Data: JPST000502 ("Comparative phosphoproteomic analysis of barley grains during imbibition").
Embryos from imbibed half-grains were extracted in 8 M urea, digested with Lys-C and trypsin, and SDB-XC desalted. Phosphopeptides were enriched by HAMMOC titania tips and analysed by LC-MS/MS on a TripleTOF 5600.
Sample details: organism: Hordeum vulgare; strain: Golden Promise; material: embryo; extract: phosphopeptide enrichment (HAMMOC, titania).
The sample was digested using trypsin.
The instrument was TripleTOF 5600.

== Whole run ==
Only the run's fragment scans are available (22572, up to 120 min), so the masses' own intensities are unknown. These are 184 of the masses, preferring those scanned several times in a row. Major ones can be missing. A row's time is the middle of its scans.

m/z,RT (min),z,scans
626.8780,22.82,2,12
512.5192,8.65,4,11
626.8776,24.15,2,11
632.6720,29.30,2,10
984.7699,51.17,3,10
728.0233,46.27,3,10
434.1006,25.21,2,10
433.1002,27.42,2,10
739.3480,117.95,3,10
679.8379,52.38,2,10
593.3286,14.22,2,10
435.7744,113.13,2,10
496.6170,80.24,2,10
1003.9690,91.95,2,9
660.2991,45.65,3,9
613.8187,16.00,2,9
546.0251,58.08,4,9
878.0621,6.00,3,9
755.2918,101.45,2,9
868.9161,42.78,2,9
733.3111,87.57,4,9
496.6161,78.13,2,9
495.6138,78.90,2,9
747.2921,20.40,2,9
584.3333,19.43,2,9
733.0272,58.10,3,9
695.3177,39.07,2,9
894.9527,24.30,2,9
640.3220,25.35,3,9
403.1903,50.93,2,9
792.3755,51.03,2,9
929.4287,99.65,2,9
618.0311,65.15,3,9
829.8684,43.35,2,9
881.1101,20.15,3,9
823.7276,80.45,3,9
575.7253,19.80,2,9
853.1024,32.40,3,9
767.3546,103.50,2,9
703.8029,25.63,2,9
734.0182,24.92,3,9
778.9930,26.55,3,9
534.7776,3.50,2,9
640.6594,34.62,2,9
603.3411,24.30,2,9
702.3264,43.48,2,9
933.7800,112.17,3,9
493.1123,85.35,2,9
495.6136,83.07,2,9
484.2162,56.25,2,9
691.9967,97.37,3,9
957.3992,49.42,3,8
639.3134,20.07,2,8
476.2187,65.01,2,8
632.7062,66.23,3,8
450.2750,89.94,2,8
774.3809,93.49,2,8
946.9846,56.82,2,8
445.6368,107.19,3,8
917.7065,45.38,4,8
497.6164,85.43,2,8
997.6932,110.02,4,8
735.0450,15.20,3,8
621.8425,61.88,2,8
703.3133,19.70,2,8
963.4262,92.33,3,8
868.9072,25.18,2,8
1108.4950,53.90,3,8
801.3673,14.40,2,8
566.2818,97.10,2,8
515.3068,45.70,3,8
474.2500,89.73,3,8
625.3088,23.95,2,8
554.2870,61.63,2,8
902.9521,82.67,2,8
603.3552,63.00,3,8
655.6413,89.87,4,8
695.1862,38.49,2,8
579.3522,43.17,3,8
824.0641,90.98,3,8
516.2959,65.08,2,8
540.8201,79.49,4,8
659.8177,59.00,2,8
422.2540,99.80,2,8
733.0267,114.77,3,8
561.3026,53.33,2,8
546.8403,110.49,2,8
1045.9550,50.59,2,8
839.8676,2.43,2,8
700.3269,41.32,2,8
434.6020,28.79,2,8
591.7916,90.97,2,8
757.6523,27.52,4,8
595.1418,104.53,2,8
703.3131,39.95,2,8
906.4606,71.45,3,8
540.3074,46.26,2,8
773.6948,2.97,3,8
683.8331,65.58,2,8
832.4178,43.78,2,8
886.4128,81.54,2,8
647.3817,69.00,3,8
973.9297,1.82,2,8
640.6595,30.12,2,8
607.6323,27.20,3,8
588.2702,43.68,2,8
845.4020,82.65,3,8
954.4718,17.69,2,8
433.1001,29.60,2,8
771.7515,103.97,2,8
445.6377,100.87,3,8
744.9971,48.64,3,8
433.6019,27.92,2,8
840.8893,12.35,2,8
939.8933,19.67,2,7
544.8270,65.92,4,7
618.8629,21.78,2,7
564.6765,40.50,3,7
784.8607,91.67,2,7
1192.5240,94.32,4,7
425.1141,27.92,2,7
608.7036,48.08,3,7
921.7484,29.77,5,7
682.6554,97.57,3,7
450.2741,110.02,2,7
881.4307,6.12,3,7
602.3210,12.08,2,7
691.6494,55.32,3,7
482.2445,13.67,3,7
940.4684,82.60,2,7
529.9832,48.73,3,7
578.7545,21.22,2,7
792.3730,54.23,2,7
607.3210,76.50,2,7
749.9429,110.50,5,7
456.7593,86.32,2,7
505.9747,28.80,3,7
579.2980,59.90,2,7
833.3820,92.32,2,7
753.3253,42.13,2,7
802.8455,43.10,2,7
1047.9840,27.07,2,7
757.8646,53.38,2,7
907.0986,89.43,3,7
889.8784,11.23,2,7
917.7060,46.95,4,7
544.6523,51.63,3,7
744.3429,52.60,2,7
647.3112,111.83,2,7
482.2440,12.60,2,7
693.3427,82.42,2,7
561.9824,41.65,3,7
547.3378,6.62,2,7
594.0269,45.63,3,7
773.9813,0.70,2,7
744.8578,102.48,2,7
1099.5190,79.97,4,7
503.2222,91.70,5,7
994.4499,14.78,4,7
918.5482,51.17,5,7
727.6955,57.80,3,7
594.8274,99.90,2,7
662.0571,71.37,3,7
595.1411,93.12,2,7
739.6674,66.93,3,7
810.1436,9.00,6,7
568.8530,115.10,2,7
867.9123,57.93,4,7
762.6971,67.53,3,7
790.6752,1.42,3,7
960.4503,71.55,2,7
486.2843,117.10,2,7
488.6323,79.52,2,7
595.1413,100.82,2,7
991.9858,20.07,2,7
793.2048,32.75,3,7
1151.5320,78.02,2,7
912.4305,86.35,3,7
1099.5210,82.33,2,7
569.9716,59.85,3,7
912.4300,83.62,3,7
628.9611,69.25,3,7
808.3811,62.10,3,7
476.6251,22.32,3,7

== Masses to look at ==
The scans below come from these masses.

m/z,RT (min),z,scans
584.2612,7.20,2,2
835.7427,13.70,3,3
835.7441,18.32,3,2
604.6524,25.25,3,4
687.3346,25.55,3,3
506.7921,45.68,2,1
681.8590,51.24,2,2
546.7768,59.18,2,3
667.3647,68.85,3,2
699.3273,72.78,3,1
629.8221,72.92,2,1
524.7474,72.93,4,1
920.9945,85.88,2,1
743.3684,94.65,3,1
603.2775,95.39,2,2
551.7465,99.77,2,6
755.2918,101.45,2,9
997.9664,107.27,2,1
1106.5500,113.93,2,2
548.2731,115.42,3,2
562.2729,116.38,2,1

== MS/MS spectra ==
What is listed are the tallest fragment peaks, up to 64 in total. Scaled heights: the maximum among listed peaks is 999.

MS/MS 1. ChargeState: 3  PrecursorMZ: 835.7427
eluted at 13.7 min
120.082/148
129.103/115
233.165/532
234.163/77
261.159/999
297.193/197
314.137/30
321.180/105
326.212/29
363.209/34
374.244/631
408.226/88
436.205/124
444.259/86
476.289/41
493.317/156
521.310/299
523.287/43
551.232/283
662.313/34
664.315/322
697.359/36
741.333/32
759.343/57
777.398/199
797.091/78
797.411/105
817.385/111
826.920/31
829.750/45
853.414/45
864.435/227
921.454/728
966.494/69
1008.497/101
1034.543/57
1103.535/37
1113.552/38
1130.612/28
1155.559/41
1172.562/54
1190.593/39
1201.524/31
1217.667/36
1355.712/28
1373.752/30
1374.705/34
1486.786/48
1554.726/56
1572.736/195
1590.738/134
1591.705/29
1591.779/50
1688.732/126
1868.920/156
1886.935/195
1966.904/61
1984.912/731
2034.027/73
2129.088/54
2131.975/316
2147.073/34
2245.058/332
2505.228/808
Match: LFLFPAKPESSSS[Phospho]LGSLLDDSSK
Estimated probability: 55%
Runners-up: LFLFPAKPESSS[Phospho]SLGSLLDDSSK (35%); LFLFPAKPESS[Phospho]SSLGSLLDDSSK (5%)
The fragments leave the site open.
Fragment ions (best match): 321.18 y3, 436.21 y4, 551.23 y5, 664.32 y6, 777.40 y7, 864.44 y8, 921.45 y9, 1034.54 y10, 1201.52 y11, 1591.71 y15, 1688.73 y16, 1984.91 y19, 2131.98 y20, 2245.06 y21, 261.16 b2, 374.24 b3, 521.31 b4, 1130.61 b10, 1217.67 b11, 129.10 y1-H2O, 1190.59 y12-H3PO4, 1590.74 y16-H3PO4, 1886.94 y19-H3PO4, 1966.90 y19-H2O, 2034.03 y20-H3PO4, 2147.07 y21-H3PO4, 1486.79 b14-H3PO4, 233.17 a2, 493.32 a4, 829.75 precursor-H2O+++, 2505.23 precursor, 297.19 PAK internal, 314.14 PES internal, 408.23 FLF internal, 444.26 FPAK internal, 523.29 PAKPE internal, 120.08 Imm-F

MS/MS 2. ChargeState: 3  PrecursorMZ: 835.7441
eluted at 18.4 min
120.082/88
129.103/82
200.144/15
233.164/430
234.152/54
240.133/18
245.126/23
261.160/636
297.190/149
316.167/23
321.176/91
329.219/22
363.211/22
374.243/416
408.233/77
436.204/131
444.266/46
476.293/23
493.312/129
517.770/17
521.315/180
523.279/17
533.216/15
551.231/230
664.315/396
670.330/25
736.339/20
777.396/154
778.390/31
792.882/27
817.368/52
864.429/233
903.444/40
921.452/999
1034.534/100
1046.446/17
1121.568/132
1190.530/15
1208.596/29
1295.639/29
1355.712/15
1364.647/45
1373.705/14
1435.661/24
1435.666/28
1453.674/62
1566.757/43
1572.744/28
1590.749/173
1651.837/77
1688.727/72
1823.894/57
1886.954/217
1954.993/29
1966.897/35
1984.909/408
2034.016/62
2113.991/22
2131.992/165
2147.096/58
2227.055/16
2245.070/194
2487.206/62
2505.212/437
Match: LFLFPAKPES[Phospho]SSSLGSLLDDSSK
Estimated probability: 90%
Runners-up: LFLFPAKPESS[Phospho]SSLGSLLDDSSK (10%)
The fragments leave the site open.
Fragment ions (best match): 321.18 y3, 436.20 y4, 551.23 y5, 664.32 y6, 777.40 y7, 864.43 y8, 921.45 y9, 1034.53 y10, 517.77 y10++, 1121.57 y11, 1208.60 y12, 1295.64 y13, 1688.73 y16, 1984.91 y19, 2131.99 y20, 2245.07 y21, 261.16 b2, 374.24 b3, 521.32 b4, 736.34 b13++, 792.88 b14++, 1954.99 b18, 129.10 y1-H2O, 533.22 y5-H2O, 903.44 y9-H2O, 1364.65 y14-H3PO4, 1590.75 y16-H3PO4, 1886.95 y19-H3PO4, 1966.90 y19-H2O, 2034.02 y20-H3PO4, 2113.99 y20-H2O, 2147.10 y21-H3PO4, 2227.06 y21-H2O, 1373.71 b13-H3PO4, 1453.67 b13-H2O, 1566.76 b14-H2O, 1823.89 b17-H2O, 233.16 a2, 2505.21 precursor, 245.13 FP internal, 297.19 PAK internal, 316.17 FPA internal, 120.08 Imm-F

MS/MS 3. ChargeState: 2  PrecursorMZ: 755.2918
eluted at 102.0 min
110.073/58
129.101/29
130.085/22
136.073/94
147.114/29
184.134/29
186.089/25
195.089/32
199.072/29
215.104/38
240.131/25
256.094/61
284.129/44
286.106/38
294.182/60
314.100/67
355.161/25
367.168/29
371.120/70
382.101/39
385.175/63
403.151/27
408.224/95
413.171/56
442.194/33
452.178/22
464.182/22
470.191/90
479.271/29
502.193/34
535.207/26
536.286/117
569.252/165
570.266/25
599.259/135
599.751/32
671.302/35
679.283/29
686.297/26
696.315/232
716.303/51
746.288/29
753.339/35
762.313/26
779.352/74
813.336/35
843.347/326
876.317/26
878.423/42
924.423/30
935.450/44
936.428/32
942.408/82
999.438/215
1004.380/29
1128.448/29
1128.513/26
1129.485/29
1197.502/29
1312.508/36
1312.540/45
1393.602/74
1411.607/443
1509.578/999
Match: VDS[Phospho]EGVM[Oxidation]C[Carbamidomethyl]GANFK
Estimated probability: 99%
Fragment ions: 147.11 y1, 294.18 y2, 408.22 y3, 479.27 y4, 536.29 y5, 696.32 y6, 843.35 y7, 942.41 y8, 999.44 y9, 215.10 b2, 382.10 b3, 129.10 y1-H2O, 130.09 y1-NH3, 679.28 y6-NH3, 779.35 y7-CH4SO, 878.42 y8-CH4SO, 1197.50 y11-H3PO4, 599.26 y11-H3PO4++, 1312.54 y12-H3PO4, 284.13 b3-H3PO4, 413.17 b4-H3PO4, 470.19 b5-H3PO4, 569.25 b6-H3PO4, 716.30 b7-H3PO4, 876.32 b8-H3PO4, 1004.38 b10-H3PO4, 746.29 precursor-H2O++, 1509.58 precursor, 186.09 AN internal

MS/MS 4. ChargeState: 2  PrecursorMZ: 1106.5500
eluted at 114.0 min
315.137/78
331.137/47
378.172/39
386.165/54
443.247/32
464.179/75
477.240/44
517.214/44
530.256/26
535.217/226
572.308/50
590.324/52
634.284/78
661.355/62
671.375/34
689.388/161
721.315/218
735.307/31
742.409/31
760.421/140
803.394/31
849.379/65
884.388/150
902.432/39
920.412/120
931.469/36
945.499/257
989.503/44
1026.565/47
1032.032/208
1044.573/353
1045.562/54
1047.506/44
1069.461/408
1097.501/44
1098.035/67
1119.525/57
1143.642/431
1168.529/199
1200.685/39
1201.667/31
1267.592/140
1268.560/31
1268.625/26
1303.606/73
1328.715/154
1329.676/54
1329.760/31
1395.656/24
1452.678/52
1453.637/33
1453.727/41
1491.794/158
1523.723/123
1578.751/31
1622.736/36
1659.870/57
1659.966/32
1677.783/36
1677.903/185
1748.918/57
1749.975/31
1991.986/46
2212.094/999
Match: IVTEFVAGQVVGQYSVADQAM
Estimated probability: 99%
Fragment ions: 464.18 y4, 535.22 y5, 634.28 y6, 721.32 y7, 884.39 y8, 1069.46 y10, 1168.53 y11, 1267.59 y12, 1395.66 y13, 1452.68 y14, 1523.72 y15, 443.25 b4, 590.32 b5, 689.39 b6, 760.42 b7, 945.50 b9, 1044.57 b10, 1143.64 b11, 1200.69 b12, 1328.72 b13, 1491.79 b14, 1677.90 b16, 1748.92 b17, 1991.99 b19, 517.21 y5-H2O, 572.31 b5-H2O, 671.38 b6-H2O, 742.41 b7-H2O, 1026.57 b10-H2O, 1659.87 b16-H2O, 1098.04 precursor-NH3++, 2212.09 precursor, 386.17 ADQA internal

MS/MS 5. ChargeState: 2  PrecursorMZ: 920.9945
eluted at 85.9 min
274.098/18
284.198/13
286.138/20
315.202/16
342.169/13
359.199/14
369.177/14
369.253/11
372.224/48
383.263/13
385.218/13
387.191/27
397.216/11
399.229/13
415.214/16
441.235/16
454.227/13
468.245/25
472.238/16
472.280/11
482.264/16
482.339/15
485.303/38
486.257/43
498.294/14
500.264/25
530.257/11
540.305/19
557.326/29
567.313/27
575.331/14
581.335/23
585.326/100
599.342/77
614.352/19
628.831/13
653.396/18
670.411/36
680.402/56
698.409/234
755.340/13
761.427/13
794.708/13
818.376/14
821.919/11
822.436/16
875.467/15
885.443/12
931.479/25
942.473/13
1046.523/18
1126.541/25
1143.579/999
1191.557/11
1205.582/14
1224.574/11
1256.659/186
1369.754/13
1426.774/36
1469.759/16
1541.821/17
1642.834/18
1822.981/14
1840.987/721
Match: VVTDGLLPNGNFELGPAK
Estimated probability: 99%
Fragment ions: 315.20 y3, 372.22 y4, 485.30 y5, 614.35 y6, 761.43 y7, 875.47 y8, 1046.52 y10, 1143.58 y11, 1256.66 y12, 628.83 y12++, 1369.75 y13, 1426.77 y14, 1541.82 y15, 1642.83 y16, 821.92 y16++, 415.21 b4, 472.24 b5, 585.33 b6, 698.41 b7, 1469.76 b14, 1126.54 y11-NH3, 454.23 b5-H2O, 567.31 b6-H2O, 680.40 b7-H2O, 557.33 a6, 670.41 a7, 1840.99 precursor, 284.20 GLL internal, 286.14 DGL internal

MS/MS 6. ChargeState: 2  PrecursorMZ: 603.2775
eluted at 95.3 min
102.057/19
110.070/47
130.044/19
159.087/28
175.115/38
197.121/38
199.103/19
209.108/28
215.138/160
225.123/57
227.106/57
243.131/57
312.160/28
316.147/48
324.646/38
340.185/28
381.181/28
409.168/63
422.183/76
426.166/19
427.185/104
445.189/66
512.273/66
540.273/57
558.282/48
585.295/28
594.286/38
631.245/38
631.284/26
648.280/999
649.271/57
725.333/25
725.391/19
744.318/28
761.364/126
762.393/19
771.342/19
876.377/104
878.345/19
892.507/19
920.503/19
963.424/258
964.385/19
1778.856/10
Match: ELSDLPESC[Carbamidomethyl]R
Estimated probability: 99%
Fragment ions: 422.18 y3, 648.28 y5, 324.65 y5++, 761.36 y6, 381.18 y6++, 876.38 y7, 963.42 y8, 243.13 b2, 445.19 b4, 558.28 b5, 631.25 y5-NH3, 225.12 b2-H2O, 312.16 b3-H2O, 427.19 b4-H2O, 540.27 b5-H2O, 215.14 a2

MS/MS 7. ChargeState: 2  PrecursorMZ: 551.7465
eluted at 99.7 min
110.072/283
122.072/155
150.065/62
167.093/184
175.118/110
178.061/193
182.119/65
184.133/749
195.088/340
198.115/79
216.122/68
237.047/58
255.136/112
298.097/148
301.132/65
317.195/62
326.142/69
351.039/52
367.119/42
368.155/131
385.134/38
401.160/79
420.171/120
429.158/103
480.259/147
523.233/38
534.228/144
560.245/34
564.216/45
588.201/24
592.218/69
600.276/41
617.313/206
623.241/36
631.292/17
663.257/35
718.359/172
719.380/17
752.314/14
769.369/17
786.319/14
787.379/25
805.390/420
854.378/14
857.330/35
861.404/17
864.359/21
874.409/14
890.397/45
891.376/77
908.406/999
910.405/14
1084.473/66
Match: GHCSTHYAAR
Estimated probability: 99%
Fragment ions: 175.12 y1, 317.20 y3, 480.26 y4, 617.31 y5, 718.36 y6, 805.39 y7, 908.41 y8, 523.23 y9++, 195.09 b2, 298.10 b3, 385.13 b4, 623.24 b6, 857.33 b8, 787.38 y7-H2O, 890.40 y8-H2O, 891.38 y8-NH3, 367.12 b4-H2O, 420.17 b8-H2O++, 167.09 a2, 429.16 HCST internal, 110.07 Imm-H

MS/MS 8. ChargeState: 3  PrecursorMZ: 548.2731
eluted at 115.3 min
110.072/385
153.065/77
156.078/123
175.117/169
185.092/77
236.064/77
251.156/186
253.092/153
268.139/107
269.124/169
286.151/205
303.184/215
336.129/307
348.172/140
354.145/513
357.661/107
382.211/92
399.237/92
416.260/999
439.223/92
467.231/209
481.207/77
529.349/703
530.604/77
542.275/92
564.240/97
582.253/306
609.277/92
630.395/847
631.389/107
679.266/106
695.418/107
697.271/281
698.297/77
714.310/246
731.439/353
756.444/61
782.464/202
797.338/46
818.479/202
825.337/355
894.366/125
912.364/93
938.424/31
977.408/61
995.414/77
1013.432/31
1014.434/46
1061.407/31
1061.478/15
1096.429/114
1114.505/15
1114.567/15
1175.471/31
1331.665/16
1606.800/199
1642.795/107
Match: TDHLDDQSTTLLQR
Estimated probability: 99%
Fragment ions: 175.12 y1, 416.26 y3, 529.35 y4, 630.40 y5, 731.44 y6, 818.48 y7, 354.15 b3, 467.23 b4, 582.25 b5, 697.27 b6, 825.34 b7, 912.36 b8, 1013.43 b9, 286.15 y2-NH3, 399.24 y3-NH3, 336.13 b3-H2O, 564.24 b5-H2O, 679.27 b6-H2O, 894.37 b8-H2O, 995.41 b9-H2O, 797.34 a7, 542.28 precursor-H2O+++, 1642.80 precursor, 253.09 DH internal, 481.21 DHLD internal, 110.07 Imm-H

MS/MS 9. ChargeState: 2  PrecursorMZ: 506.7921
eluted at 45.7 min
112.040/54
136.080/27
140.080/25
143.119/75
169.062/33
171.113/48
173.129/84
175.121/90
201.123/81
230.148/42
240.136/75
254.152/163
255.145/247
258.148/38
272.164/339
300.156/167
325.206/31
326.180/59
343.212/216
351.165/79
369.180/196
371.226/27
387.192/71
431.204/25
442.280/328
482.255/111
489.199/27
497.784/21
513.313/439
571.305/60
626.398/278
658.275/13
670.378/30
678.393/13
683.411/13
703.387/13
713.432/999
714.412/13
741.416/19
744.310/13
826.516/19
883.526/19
Match: [Acetyl]-SGISLAVAPR
Estimated probability: 99%
Fragment ions: 175.12 y1, 343.21 y3, 442.28 y4, 513.31 y5, 626.40 y6, 713.43 y7, 826.52 y8, 883.53 y9, 300.16 b3, 387.19 b4, 571.31 b6, 670.38 b7, 741.42 b8, 255.15 y2-NH3, 326.18 y3-NH3, 169.06 b2-H2O, 369.18 b4-H2O, 482.26 b5-H2O, 272.16 a3, 497.78 precursor-H2O++, 143.12 GI-CO internal, 171.11 GI internal, 173.13 IS-CO internal, 201.12 IS internal

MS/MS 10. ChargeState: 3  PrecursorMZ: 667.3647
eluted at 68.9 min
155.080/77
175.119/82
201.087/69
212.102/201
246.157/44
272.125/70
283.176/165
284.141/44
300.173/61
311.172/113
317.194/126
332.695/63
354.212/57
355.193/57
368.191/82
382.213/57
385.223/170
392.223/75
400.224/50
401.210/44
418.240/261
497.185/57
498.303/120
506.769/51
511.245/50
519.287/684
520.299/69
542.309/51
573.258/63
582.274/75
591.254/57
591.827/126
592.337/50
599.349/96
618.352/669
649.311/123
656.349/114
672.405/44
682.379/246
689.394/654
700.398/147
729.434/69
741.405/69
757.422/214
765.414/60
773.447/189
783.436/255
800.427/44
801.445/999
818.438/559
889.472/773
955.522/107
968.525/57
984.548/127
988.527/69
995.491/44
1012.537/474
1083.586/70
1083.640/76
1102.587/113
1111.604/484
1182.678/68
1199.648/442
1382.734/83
Match: RLDLTTTPGGVAEAVTTAAR
Estimated probability: 99%
Fragment ions: 175.12 y1, 246.16 y2, 317.19 y3, 418.24 y4, 519.29 y5, 618.35 y6, 689.39 y7, 818.44 y8, 889.47 y9, 1102.59 y12, 1199.65 y13, 385.22 b3, 498.30 b4, 599.35 b5, 700.40 b6, 801.45 b7, 955.52 b9, 1012.54 b10, 506.77 b10++, 1111.60 b11, 591.83 b12++, 656.35 b13++, 1382.73 b14, 741.41 b15++, 400.22 y4-H2O, 401.21 y4-NH3, 800.43 y8-H2O, 368.19 b3-NH3, 682.38 b6-H2O, 783.44 b7-H2O, 392.22 b7-H2O++, 672.41 a6, 773.45 a7, 984.55 a10, 155.08 PG internal, 201.09 AE internal, 212.10 PGG internal, 272.13 AEA internal, 311.17 PGGV internal

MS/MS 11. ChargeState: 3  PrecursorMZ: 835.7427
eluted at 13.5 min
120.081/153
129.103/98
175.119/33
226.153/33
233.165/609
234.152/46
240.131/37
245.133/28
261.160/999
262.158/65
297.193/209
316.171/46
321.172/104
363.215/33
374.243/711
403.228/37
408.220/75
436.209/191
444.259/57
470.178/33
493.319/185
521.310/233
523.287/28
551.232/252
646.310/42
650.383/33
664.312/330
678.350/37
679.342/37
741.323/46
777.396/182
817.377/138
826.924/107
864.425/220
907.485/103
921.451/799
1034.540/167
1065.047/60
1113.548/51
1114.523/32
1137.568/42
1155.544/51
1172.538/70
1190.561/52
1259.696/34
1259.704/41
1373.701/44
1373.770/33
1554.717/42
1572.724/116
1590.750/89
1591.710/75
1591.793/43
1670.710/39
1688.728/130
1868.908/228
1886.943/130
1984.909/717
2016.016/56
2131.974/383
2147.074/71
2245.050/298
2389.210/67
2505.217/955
Match: LFLFPAKPESS[Phospho]SSLGSLLDDSSK
Estimated probability: 35%
Runners-up: LFLFPAKPES[Phospho]SSSLGSLLDDSSK (30%); LFLFPAKPESSS[Phospho]SLGSLLDDSSK (20%); LFLFPAKPESSSS[Phospho]LGSLLDDSSK (15%)
The fragments leave the site open.
Fragment ions (best match): 321.17 y3, 436.21 y4, 551.23 y5, 664.31 y6, 777.40 y7, 864.43 y8, 921.45 y9, 1034.54 y10, 1688.73 y16, 1984.91 y19, 2131.97 y20, 2245.05 y21, 261.16 b2, 374.24 b3, 521.31 b4, 129.10 y1-H2O, 646.31 y6-H2O, 1590.75 y16-H3PO4, 1670.71 y16-H2O, 1886.94 y19-H3PO4, 2147.07 y21-H3PO4, 1114.52 y21-NH3++, 1373.70 b13-H3PO4, 233.17 a2, 493.32 a4, 2505.22 precursor, 226.15 KP internal, 297.19 PAK internal, 444.26 FPAK internal, 523.29 PAKPE internal, 120.08 Imm-F

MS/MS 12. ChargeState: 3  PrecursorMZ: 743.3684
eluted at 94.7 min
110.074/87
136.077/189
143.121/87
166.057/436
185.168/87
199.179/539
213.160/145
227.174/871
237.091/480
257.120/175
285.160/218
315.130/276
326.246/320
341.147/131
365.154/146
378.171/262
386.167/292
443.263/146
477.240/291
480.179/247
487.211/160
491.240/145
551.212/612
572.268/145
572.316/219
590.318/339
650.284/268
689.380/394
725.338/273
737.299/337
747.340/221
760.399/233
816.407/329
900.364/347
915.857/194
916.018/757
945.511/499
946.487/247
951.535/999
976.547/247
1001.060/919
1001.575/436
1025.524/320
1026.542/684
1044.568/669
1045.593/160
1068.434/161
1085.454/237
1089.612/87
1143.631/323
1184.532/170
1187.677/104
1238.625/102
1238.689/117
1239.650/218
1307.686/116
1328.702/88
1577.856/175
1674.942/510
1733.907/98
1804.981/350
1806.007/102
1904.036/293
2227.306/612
Compared with scan 4, the neutral mass is about 16.00 Da heavier. The peaks in common include that scan's b5, b6, b9, b10, b11 and b13. Shifted by that mass: scan 4's y4 to 480.18, y5 to 551.21, y6 to 650.28, y7 to 737.30, y10 to 1085.45.
Match: IVTEFVAGQVVGQYSVADQAM[Oxidation]
Estimated probability: 99%
Fragment ions: 166.06 y1, 237.09 y2, 365.15 y3, 480.18 y4, 551.21 y5, 650.28 y6, 737.30 y7, 900.36 y8, 1085.45 y10, 1184.53 y11, 213.16 b2, 590.32 b5, 689.38 b6, 945.51 b9, 1044.57 b10, 1143.63 b11, 1328.70 b13, 487.21 y5-CH4SO, 1068.43 y10-NH3, 572.32 b5-H2O, 1026.54 b10-H2O, 185.17 a2, 315.13 ADQ internal, 386.17 ADQA internal, 136.08 Imm-Y

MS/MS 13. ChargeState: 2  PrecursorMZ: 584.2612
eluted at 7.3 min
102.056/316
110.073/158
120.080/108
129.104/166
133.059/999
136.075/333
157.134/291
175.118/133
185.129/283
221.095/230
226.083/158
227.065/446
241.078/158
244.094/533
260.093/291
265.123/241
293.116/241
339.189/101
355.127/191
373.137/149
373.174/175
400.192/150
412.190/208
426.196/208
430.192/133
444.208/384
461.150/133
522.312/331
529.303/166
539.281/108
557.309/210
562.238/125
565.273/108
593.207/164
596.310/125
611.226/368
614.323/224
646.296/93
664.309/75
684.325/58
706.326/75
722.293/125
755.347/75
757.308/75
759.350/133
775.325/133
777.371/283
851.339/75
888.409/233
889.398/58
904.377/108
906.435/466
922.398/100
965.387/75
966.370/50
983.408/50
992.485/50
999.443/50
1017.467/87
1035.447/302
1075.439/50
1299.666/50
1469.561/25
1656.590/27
Match: ALSGDLGYEEN
Estimated probability: 99%
Fragment ions: 133.06 y1, 611.23 y5, 983.41 y9, 185.13 b2, 444.21 b5, 614.32 b7, 777.37 b8, 906.44 b9, 1035.45 b10, 244.09 y2-H2O, 373.14 y3-H2O, 965.39 y9-H2O, 966.37 y9-NH3, 426.20 b5-H2O, 539.28 b6-H2O, 596.31 b7-H2O, 888.41 b9-H2O, 1017.47 b10-H2O, 157.13 a2, 293.12 YE internal, 373.17 LSGD internal, 102.06 Imm-E, 136.08 Imm-Y

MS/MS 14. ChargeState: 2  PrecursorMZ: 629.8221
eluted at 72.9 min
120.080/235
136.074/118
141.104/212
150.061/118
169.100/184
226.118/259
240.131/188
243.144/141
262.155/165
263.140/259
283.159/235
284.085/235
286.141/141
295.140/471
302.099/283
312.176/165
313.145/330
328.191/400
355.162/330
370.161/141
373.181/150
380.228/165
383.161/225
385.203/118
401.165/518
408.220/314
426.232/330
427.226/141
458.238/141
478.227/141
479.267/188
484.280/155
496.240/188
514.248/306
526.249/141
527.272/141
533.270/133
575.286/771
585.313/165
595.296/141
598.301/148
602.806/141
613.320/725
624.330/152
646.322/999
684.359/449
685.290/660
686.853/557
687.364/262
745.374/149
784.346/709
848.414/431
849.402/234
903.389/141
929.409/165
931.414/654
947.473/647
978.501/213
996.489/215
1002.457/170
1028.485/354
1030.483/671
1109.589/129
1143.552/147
Match: EGDVIVAPAGSIM
Estimated probability: 99%
Fragment ions: 150.06 y1, 263.14 y2, 478.23 y5, 575.29 y6, 646.32 y7, 302.10 b3, 401.17 b4, 514.25 b5, 613.32 b6, 684.36 b7, 996.49 b11, 1109.59 b12, 284.09 b3-H2O, 383.16 b4-H2O, 496.24 b5-H2O, 978.50 b11-H2O, 226.12 PAG internal, 426.23 PAGSI internal

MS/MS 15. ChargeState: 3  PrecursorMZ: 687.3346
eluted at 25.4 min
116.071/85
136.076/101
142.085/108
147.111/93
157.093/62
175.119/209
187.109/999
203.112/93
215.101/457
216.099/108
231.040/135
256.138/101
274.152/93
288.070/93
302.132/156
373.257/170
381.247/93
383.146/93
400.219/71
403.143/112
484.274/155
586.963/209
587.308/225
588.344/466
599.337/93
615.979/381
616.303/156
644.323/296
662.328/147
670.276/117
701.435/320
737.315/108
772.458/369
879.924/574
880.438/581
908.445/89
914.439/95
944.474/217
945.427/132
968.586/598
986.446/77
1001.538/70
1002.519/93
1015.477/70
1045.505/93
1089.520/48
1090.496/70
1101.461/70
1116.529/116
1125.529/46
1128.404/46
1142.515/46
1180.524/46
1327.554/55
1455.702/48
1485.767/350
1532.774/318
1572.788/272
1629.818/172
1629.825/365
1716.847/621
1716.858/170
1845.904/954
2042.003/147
Match: DVSPEC[Glutathione]RPVALSQVVR
Estimated probability: 85%
Fragment ions: 175.12 y1, 373.26 y3, 588.34 y5, 701.44 y6, 772.46 y7, 968.59 y9, 1532.77 y11, 879.92 y13++, 1845.90 y14, 215.10 b2, 302.13 b3, 914.44 y14-H2O++, 187.11 a2, 216.10 SQ internal, 381.25 PVAL internal, 400.22 ALSQ internal

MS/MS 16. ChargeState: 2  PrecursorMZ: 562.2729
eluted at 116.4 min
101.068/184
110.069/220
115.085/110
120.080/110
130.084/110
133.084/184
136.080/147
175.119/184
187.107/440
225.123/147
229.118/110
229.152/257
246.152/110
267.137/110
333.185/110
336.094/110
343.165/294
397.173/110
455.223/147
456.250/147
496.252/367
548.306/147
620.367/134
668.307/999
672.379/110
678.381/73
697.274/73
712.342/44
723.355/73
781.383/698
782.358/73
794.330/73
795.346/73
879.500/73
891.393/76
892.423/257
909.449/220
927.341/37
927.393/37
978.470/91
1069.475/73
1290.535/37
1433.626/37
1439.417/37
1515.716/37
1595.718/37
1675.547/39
Match: DVQLGDYSAR
Estimated probability: 99%
Fragment ions: 175.12 y1, 246.15 y2, 333.19 y3, 496.25 y4, 668.31 y6, 781.38 y7, 909.45 y8, 455.22 y8++, 343.17 b3, 456.25 b4, 892.42 y8-NH3, 187.11 a2

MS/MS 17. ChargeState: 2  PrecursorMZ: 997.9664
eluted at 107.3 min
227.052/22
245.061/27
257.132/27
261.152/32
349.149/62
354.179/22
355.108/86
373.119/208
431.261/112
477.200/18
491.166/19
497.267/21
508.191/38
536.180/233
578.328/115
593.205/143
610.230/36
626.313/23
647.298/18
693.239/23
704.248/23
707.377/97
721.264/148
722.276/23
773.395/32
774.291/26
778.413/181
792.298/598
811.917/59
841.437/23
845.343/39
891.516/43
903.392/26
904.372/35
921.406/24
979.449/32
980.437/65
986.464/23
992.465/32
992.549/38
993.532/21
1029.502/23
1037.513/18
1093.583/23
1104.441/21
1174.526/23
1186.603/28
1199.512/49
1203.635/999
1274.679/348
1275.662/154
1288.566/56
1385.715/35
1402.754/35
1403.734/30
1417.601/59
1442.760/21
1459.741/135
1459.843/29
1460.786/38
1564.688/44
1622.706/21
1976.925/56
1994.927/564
Match: C[Pyro-carbamidomethyl]TQYGQAPNTLAEFGLNK
Estimated probability: 75%
Fragment ions: 261.15 y2, 431.26 y4, 578.33 y5, 707.38 y6, 778.41 y7, 992.55 y9, 1203.64 y11, 1274.68 y12, 1402.75 y13, 1459.74 y14, 811.92 y15++, 245.06 b2, 373.12 b3, 536.18 b4, 593.21 b5, 721.26 b6, 792.30 b7, 1104.44 b10, 1288.57 b12, 1417.60 b13, 1564.69 b14, 1186.60 y11-NH3, 1385.72 y13-NH3, 227.05 b2-H2O, 355.11 b3-H2O, 704.25 b6-NH3, 774.29 b7-H2O, 1199.51 b11-H2O, 508.19 a4, 1994.93 precursor, 349.15 QYG internal, 354.18 GQAP internal, 626.31 PNTLAE internal

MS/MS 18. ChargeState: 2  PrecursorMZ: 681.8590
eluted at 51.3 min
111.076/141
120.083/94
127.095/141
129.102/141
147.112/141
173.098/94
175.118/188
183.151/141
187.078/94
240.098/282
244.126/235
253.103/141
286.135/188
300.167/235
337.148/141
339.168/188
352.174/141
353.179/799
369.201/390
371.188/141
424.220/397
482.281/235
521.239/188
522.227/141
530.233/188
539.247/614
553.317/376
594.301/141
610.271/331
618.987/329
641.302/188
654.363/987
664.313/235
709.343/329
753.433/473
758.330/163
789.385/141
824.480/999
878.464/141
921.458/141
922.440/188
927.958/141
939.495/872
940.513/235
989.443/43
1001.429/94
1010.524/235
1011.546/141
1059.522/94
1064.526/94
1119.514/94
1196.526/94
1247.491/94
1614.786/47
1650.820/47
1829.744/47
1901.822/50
Match: [Gln->pyro-Glu]-QQLADAVTALHGR
Estimated probability: 99%
Fragment ions: 175.12 y1, 369.20 y3, 482.28 y4, 553.32 y5, 654.36 y6, 753.43 y7, 824.48 y8, 939.50 y9, 1010.52 y10, 240.10 b2, 353.18 b3, 424.22 b4, 539.25 b5, 610.27 b6, 709.34 b7, 352.17 y3-NH3, 521.24 b5-H2O, 522.23 b5-NH3, 371.19 LADA internal

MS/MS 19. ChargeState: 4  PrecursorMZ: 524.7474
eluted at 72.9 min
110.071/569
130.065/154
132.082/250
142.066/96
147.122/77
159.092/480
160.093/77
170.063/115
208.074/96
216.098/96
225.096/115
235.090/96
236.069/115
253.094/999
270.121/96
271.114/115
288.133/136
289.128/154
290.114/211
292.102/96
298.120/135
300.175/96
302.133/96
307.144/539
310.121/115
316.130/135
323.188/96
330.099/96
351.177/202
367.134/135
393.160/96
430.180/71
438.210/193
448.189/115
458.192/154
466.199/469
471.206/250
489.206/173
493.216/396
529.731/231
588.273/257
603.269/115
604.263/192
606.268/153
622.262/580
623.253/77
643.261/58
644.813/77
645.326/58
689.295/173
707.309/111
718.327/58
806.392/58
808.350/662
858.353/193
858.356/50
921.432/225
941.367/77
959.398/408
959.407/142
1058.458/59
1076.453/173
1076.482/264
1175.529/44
Match: DHGGVHDGTTVVLWEWC[Carbamidomethyl]K
Estimated probability: 99%
Fragment ions: 307.14 y2, 493.22 y3, 622.26 y4, 808.35 y5, 921.43 y6, 253.09 b2, 310.12 b3, 367.13 b4, 466.20 b5, 603.27 b6, 302.13 b6++, 489.21 b10++, 1076.48 b11, 1175.53 b12, 588.27 b12++, 644.81 b13++, 290.11 y2-NH3, 604.26 y4-H2O, 292.10 b3-H2O, 448.19 b5-H2O, 858.35 b9-H2O, 959.40 b10-H2O, 1058.46 b11-H2O, 529.73 b11-H2O++, 225.10 a2, 438.21 a5, 288.13 WE-CO internal, 298.12 WE-H2O internal, 316.13 WE internal, 351.18 HGGV internal, 110.07 Imm-H, 159.09 Imm-W, 160.09 Imm-W M+1

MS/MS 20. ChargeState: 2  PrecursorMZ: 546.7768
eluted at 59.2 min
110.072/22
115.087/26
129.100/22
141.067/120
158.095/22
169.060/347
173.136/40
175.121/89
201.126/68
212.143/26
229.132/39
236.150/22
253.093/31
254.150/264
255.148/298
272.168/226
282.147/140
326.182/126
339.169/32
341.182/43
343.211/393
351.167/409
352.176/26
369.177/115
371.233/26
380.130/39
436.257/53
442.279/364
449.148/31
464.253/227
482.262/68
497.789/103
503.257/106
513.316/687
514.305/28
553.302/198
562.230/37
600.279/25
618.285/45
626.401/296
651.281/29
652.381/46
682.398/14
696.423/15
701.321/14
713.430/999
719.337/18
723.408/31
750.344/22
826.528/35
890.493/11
Relative to scan 9, the neutral mass is about 79.97 Da heavier. Recurring here: that scan's y1, y3, y4, y5, y6, y7 and y8. Shifted by that mass: that scan's b6 to 651.28, b7 to 750.34.
Match: [Acetyl]-S[Phospho]GISLAVAPR
Estimated probability: 99%
Fragment ions: 175.12 y1, 272.17 y2, 343.21 y3, 442.28 y4, 513.32 y5, 626.40 y6, 713.43 y7, 826.53 y8, 651.28 b6, 750.34 b7, 158.10 y1-NH3, 255.15 y2-NH3, 326.18 y3-NH3, 169.06 b2-H3PO4, 282.15 b3-H3PO4, 369.18 b4-H3PO4, 449.15 b4-H2O, 482.26 b5-H3PO4, 562.23 b5-H2O, 553.30 b6-H3PO4, 723.41 b8-H3PO4, 497.79 precursor-H3PO4++, 201.13 IS internal, 371.23 GISL internal

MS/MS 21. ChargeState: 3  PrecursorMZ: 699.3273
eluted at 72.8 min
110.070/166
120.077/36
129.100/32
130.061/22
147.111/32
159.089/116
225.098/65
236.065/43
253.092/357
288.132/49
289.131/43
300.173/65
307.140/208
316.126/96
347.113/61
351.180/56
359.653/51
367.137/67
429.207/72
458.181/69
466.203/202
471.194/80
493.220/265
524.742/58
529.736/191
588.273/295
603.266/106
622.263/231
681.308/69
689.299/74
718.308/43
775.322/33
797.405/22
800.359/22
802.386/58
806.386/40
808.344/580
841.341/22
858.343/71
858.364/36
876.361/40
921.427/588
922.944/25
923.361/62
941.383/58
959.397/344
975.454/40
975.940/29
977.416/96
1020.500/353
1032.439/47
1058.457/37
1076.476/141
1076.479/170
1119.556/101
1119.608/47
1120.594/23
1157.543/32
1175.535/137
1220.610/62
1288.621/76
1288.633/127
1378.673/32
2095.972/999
The same neutral mass as scan 19, at another charge and at about the same time. Recurring here: that scan's b11, b12, b12++, y2, y3, y4, y5 and y6.
Match: DHGGVHDGTTVVLWEWC[Carbamidomethyl]K
Estimated probability: 99%
Fragment ions: 147.11 y1, 307.14 y2, 493.22 y3, 622.26 y4, 808.34 y5, 921.43 y6, 1020.50 y7, 1119.56 y8, 1220.61 y9, 1378.67 y11, 253.09 b2, 367.14 b4, 466.20 b5, 603.27 b6, 359.65 b7++, 775.32 b8, 876.36 b9, 977.42 b10, 1076.48 b11, 1175.54 b12, 588.27 b12++, 1288.63 b13, 802.39 b15++, 289.13 y2-H2O, 858.34 b9-H2O, 959.40 b10-H2O, 1058.46 b11-H2O, 529.74 b11-H2O++, 1157.54 b12-H2O, 225.10 a2, 2095.97 precursor, 288.13 WE-CO internal, 316.13 WE internal, 351.18 HGGV internal, 110.07 Imm-H, 159.09 Imm-W

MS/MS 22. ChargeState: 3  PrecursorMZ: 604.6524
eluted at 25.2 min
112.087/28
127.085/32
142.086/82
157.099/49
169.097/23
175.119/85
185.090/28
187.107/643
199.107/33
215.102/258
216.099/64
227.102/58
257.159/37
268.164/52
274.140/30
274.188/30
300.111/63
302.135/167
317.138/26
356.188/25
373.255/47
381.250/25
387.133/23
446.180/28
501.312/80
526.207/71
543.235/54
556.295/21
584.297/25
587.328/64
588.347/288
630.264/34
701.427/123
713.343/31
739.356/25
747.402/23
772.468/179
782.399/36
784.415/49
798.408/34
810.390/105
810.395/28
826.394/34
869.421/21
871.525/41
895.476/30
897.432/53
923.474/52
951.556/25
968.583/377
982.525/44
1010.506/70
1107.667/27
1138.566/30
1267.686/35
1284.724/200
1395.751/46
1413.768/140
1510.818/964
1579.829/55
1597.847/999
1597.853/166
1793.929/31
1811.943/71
Compared with scan 15, the neutral mass is about 248.05 Da lighter. Shared peaks include that scan's b2, b3, y1, y3, y5, y6, y7 and y9. Moved by the same mass: that scan's y11 to 1284.72, y14 to 1597.85.
Match: DVSPEC[Carbamidomethyl]RPVALSQVVR
Estimated probability: 99%
Fragment ions: 175.12 y1, 274.19 y2, 373.26 y3, 501.31 y4, 588.35 y5, 701.43 y6, 772.47 y7, 871.53 y8, 968.58 y9, 1284.72 y11, 1413.77 y12, 1510.82 y13, 1597.85 y14, 215.10 b2, 302.14 b3, 257.16 y2-NH3, 951.56 y9-NH3, 1107.67 y10-NH3, 1267.69 y11-NH3, 1395.75 y12-H2O, 747.40 y13-NH3++, 1579.83 y14-H2O, 187.11 a2, 274.14 a3, 1811.94 precursor, 185.09 SP internal, 199.11 PE-CO internal, 216.10 SQ internal, 227.10 PE internal, 268.16 PVA internal, 317.14 C[Carbamidomethyl]R internal, 381.25 PVAL internal, 387.13 PEC[Carbamidomethyl] internal, 446.18 EC[Carbamidomethyl]R internal, 543.24 PEC[Carbamidomethyl]R internal, 739.36 PEC[Carbamidomethyl]RPV internal, 112.09 Imm-R-NH3

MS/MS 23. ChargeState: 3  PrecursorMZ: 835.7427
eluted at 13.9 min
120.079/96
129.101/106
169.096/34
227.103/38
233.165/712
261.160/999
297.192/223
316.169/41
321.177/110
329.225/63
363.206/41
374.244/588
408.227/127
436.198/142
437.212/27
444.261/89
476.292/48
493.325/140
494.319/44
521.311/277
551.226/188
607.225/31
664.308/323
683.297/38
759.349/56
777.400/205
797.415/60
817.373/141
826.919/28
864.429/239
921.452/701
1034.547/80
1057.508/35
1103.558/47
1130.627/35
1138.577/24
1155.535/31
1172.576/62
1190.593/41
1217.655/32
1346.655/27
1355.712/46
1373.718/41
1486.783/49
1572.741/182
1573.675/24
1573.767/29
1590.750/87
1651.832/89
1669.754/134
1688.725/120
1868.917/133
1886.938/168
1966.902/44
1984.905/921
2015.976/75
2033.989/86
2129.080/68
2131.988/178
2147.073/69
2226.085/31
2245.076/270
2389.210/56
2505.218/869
The same precursor as scan 2, but 5 min earlier. A modification may sit on another residue here, which would move the fragments between the two sites. Recurring here: that scan's y7, y8, y9, y10, y16, y19, y20 and y21.
Match: LFLFPAKPESSSS[Phospho]LGSLLDDSSK
Estimated probability: 60%
Runners-up: LFLFPAKPESSS[Phospho]SLGSLLDDSSK (35%)
The fragments leave the site open.
Fragment ions (best match): 321.18 y3, 436.20 y4, 551.23 y5, 664.31 y6, 777.40 y7, 864.43 y8, 921.45 y9, 1034.55 y10, 1688.73 y16, 1984.91 y19, 2131.99 y20, 2245.08 y21, 261.16 b2, 374.24 b3, 521.31 b4, 1130.63 b10, 1217.66 b11, 129.10 y1-H2O, 1103.56 y11-H3PO4, 1190.59 y12-H3PO4, 1573.68 y15-H2O, 1590.75 y16-H3PO4, 1886.94 y19-H3PO4, 1966.90 y19-H2O, 2033.99 y20-H3PO4, 2147.07 y21-H3PO4, 1373.72 b13-H3PO4, 1486.78 b14-H3PO4, 233.17 a2, 2505.22 precursor, 169.10 PA internal, 227.10 PE internal, 297.19 PAK internal, 408.23 FLF internal, 444.26 FPAK internal, 120.08 Imm-F

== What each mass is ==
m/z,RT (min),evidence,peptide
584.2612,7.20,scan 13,ALSGDLGYEEN
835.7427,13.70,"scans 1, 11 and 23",LFLFPAKPESSSS[Phospho]LGSLLDDSSK (site uncertain)
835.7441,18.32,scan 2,LFLFPAKPES[Phospho]SSSLGSLLDDSSK (site uncertain)
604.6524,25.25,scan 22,DVSPEC[Carbamidomethyl]RPVALSQVVR
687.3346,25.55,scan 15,DVSPEC[Glutathione]RPVALSQVVR
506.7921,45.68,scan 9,[Acetyl]-SGISLAVAPR
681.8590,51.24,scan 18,[Gln->pyro-Glu]-QQLADAVTALHGR
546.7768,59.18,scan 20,[Acetyl]-S[Phospho]GISLAVAPR
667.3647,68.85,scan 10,RLDLTTTPGGVAEAVTTAAR
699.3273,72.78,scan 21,DHGGVHDGTTVVLWEWC[Carbamidomethyl]K
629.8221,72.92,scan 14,EGDVIVAPAGSIM
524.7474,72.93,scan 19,DHGGVHDGTTVVLWEWC[Carbamidomethyl]K
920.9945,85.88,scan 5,VVTDGLLPNGNFELGPAK
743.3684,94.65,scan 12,IVTEFVAGQVVGQYSVADQAM[Oxidation]
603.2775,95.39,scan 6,ELSDLPESC[Carbamidomethyl]R
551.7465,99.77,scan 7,GHCSTHYAAR
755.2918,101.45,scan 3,VDS[Phospho]EGVM[Oxidation]C[Carbamidomethyl]GANFK
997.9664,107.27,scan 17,C[Pyro-carbamidomethyl]TQYGQAPNTLAEFGLNK (uncertain)
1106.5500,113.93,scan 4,IVTEFVAGQVVGQYSVADQAM
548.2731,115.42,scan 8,TDHLDDQSTTLLQR
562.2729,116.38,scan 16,DVQLGDYSAR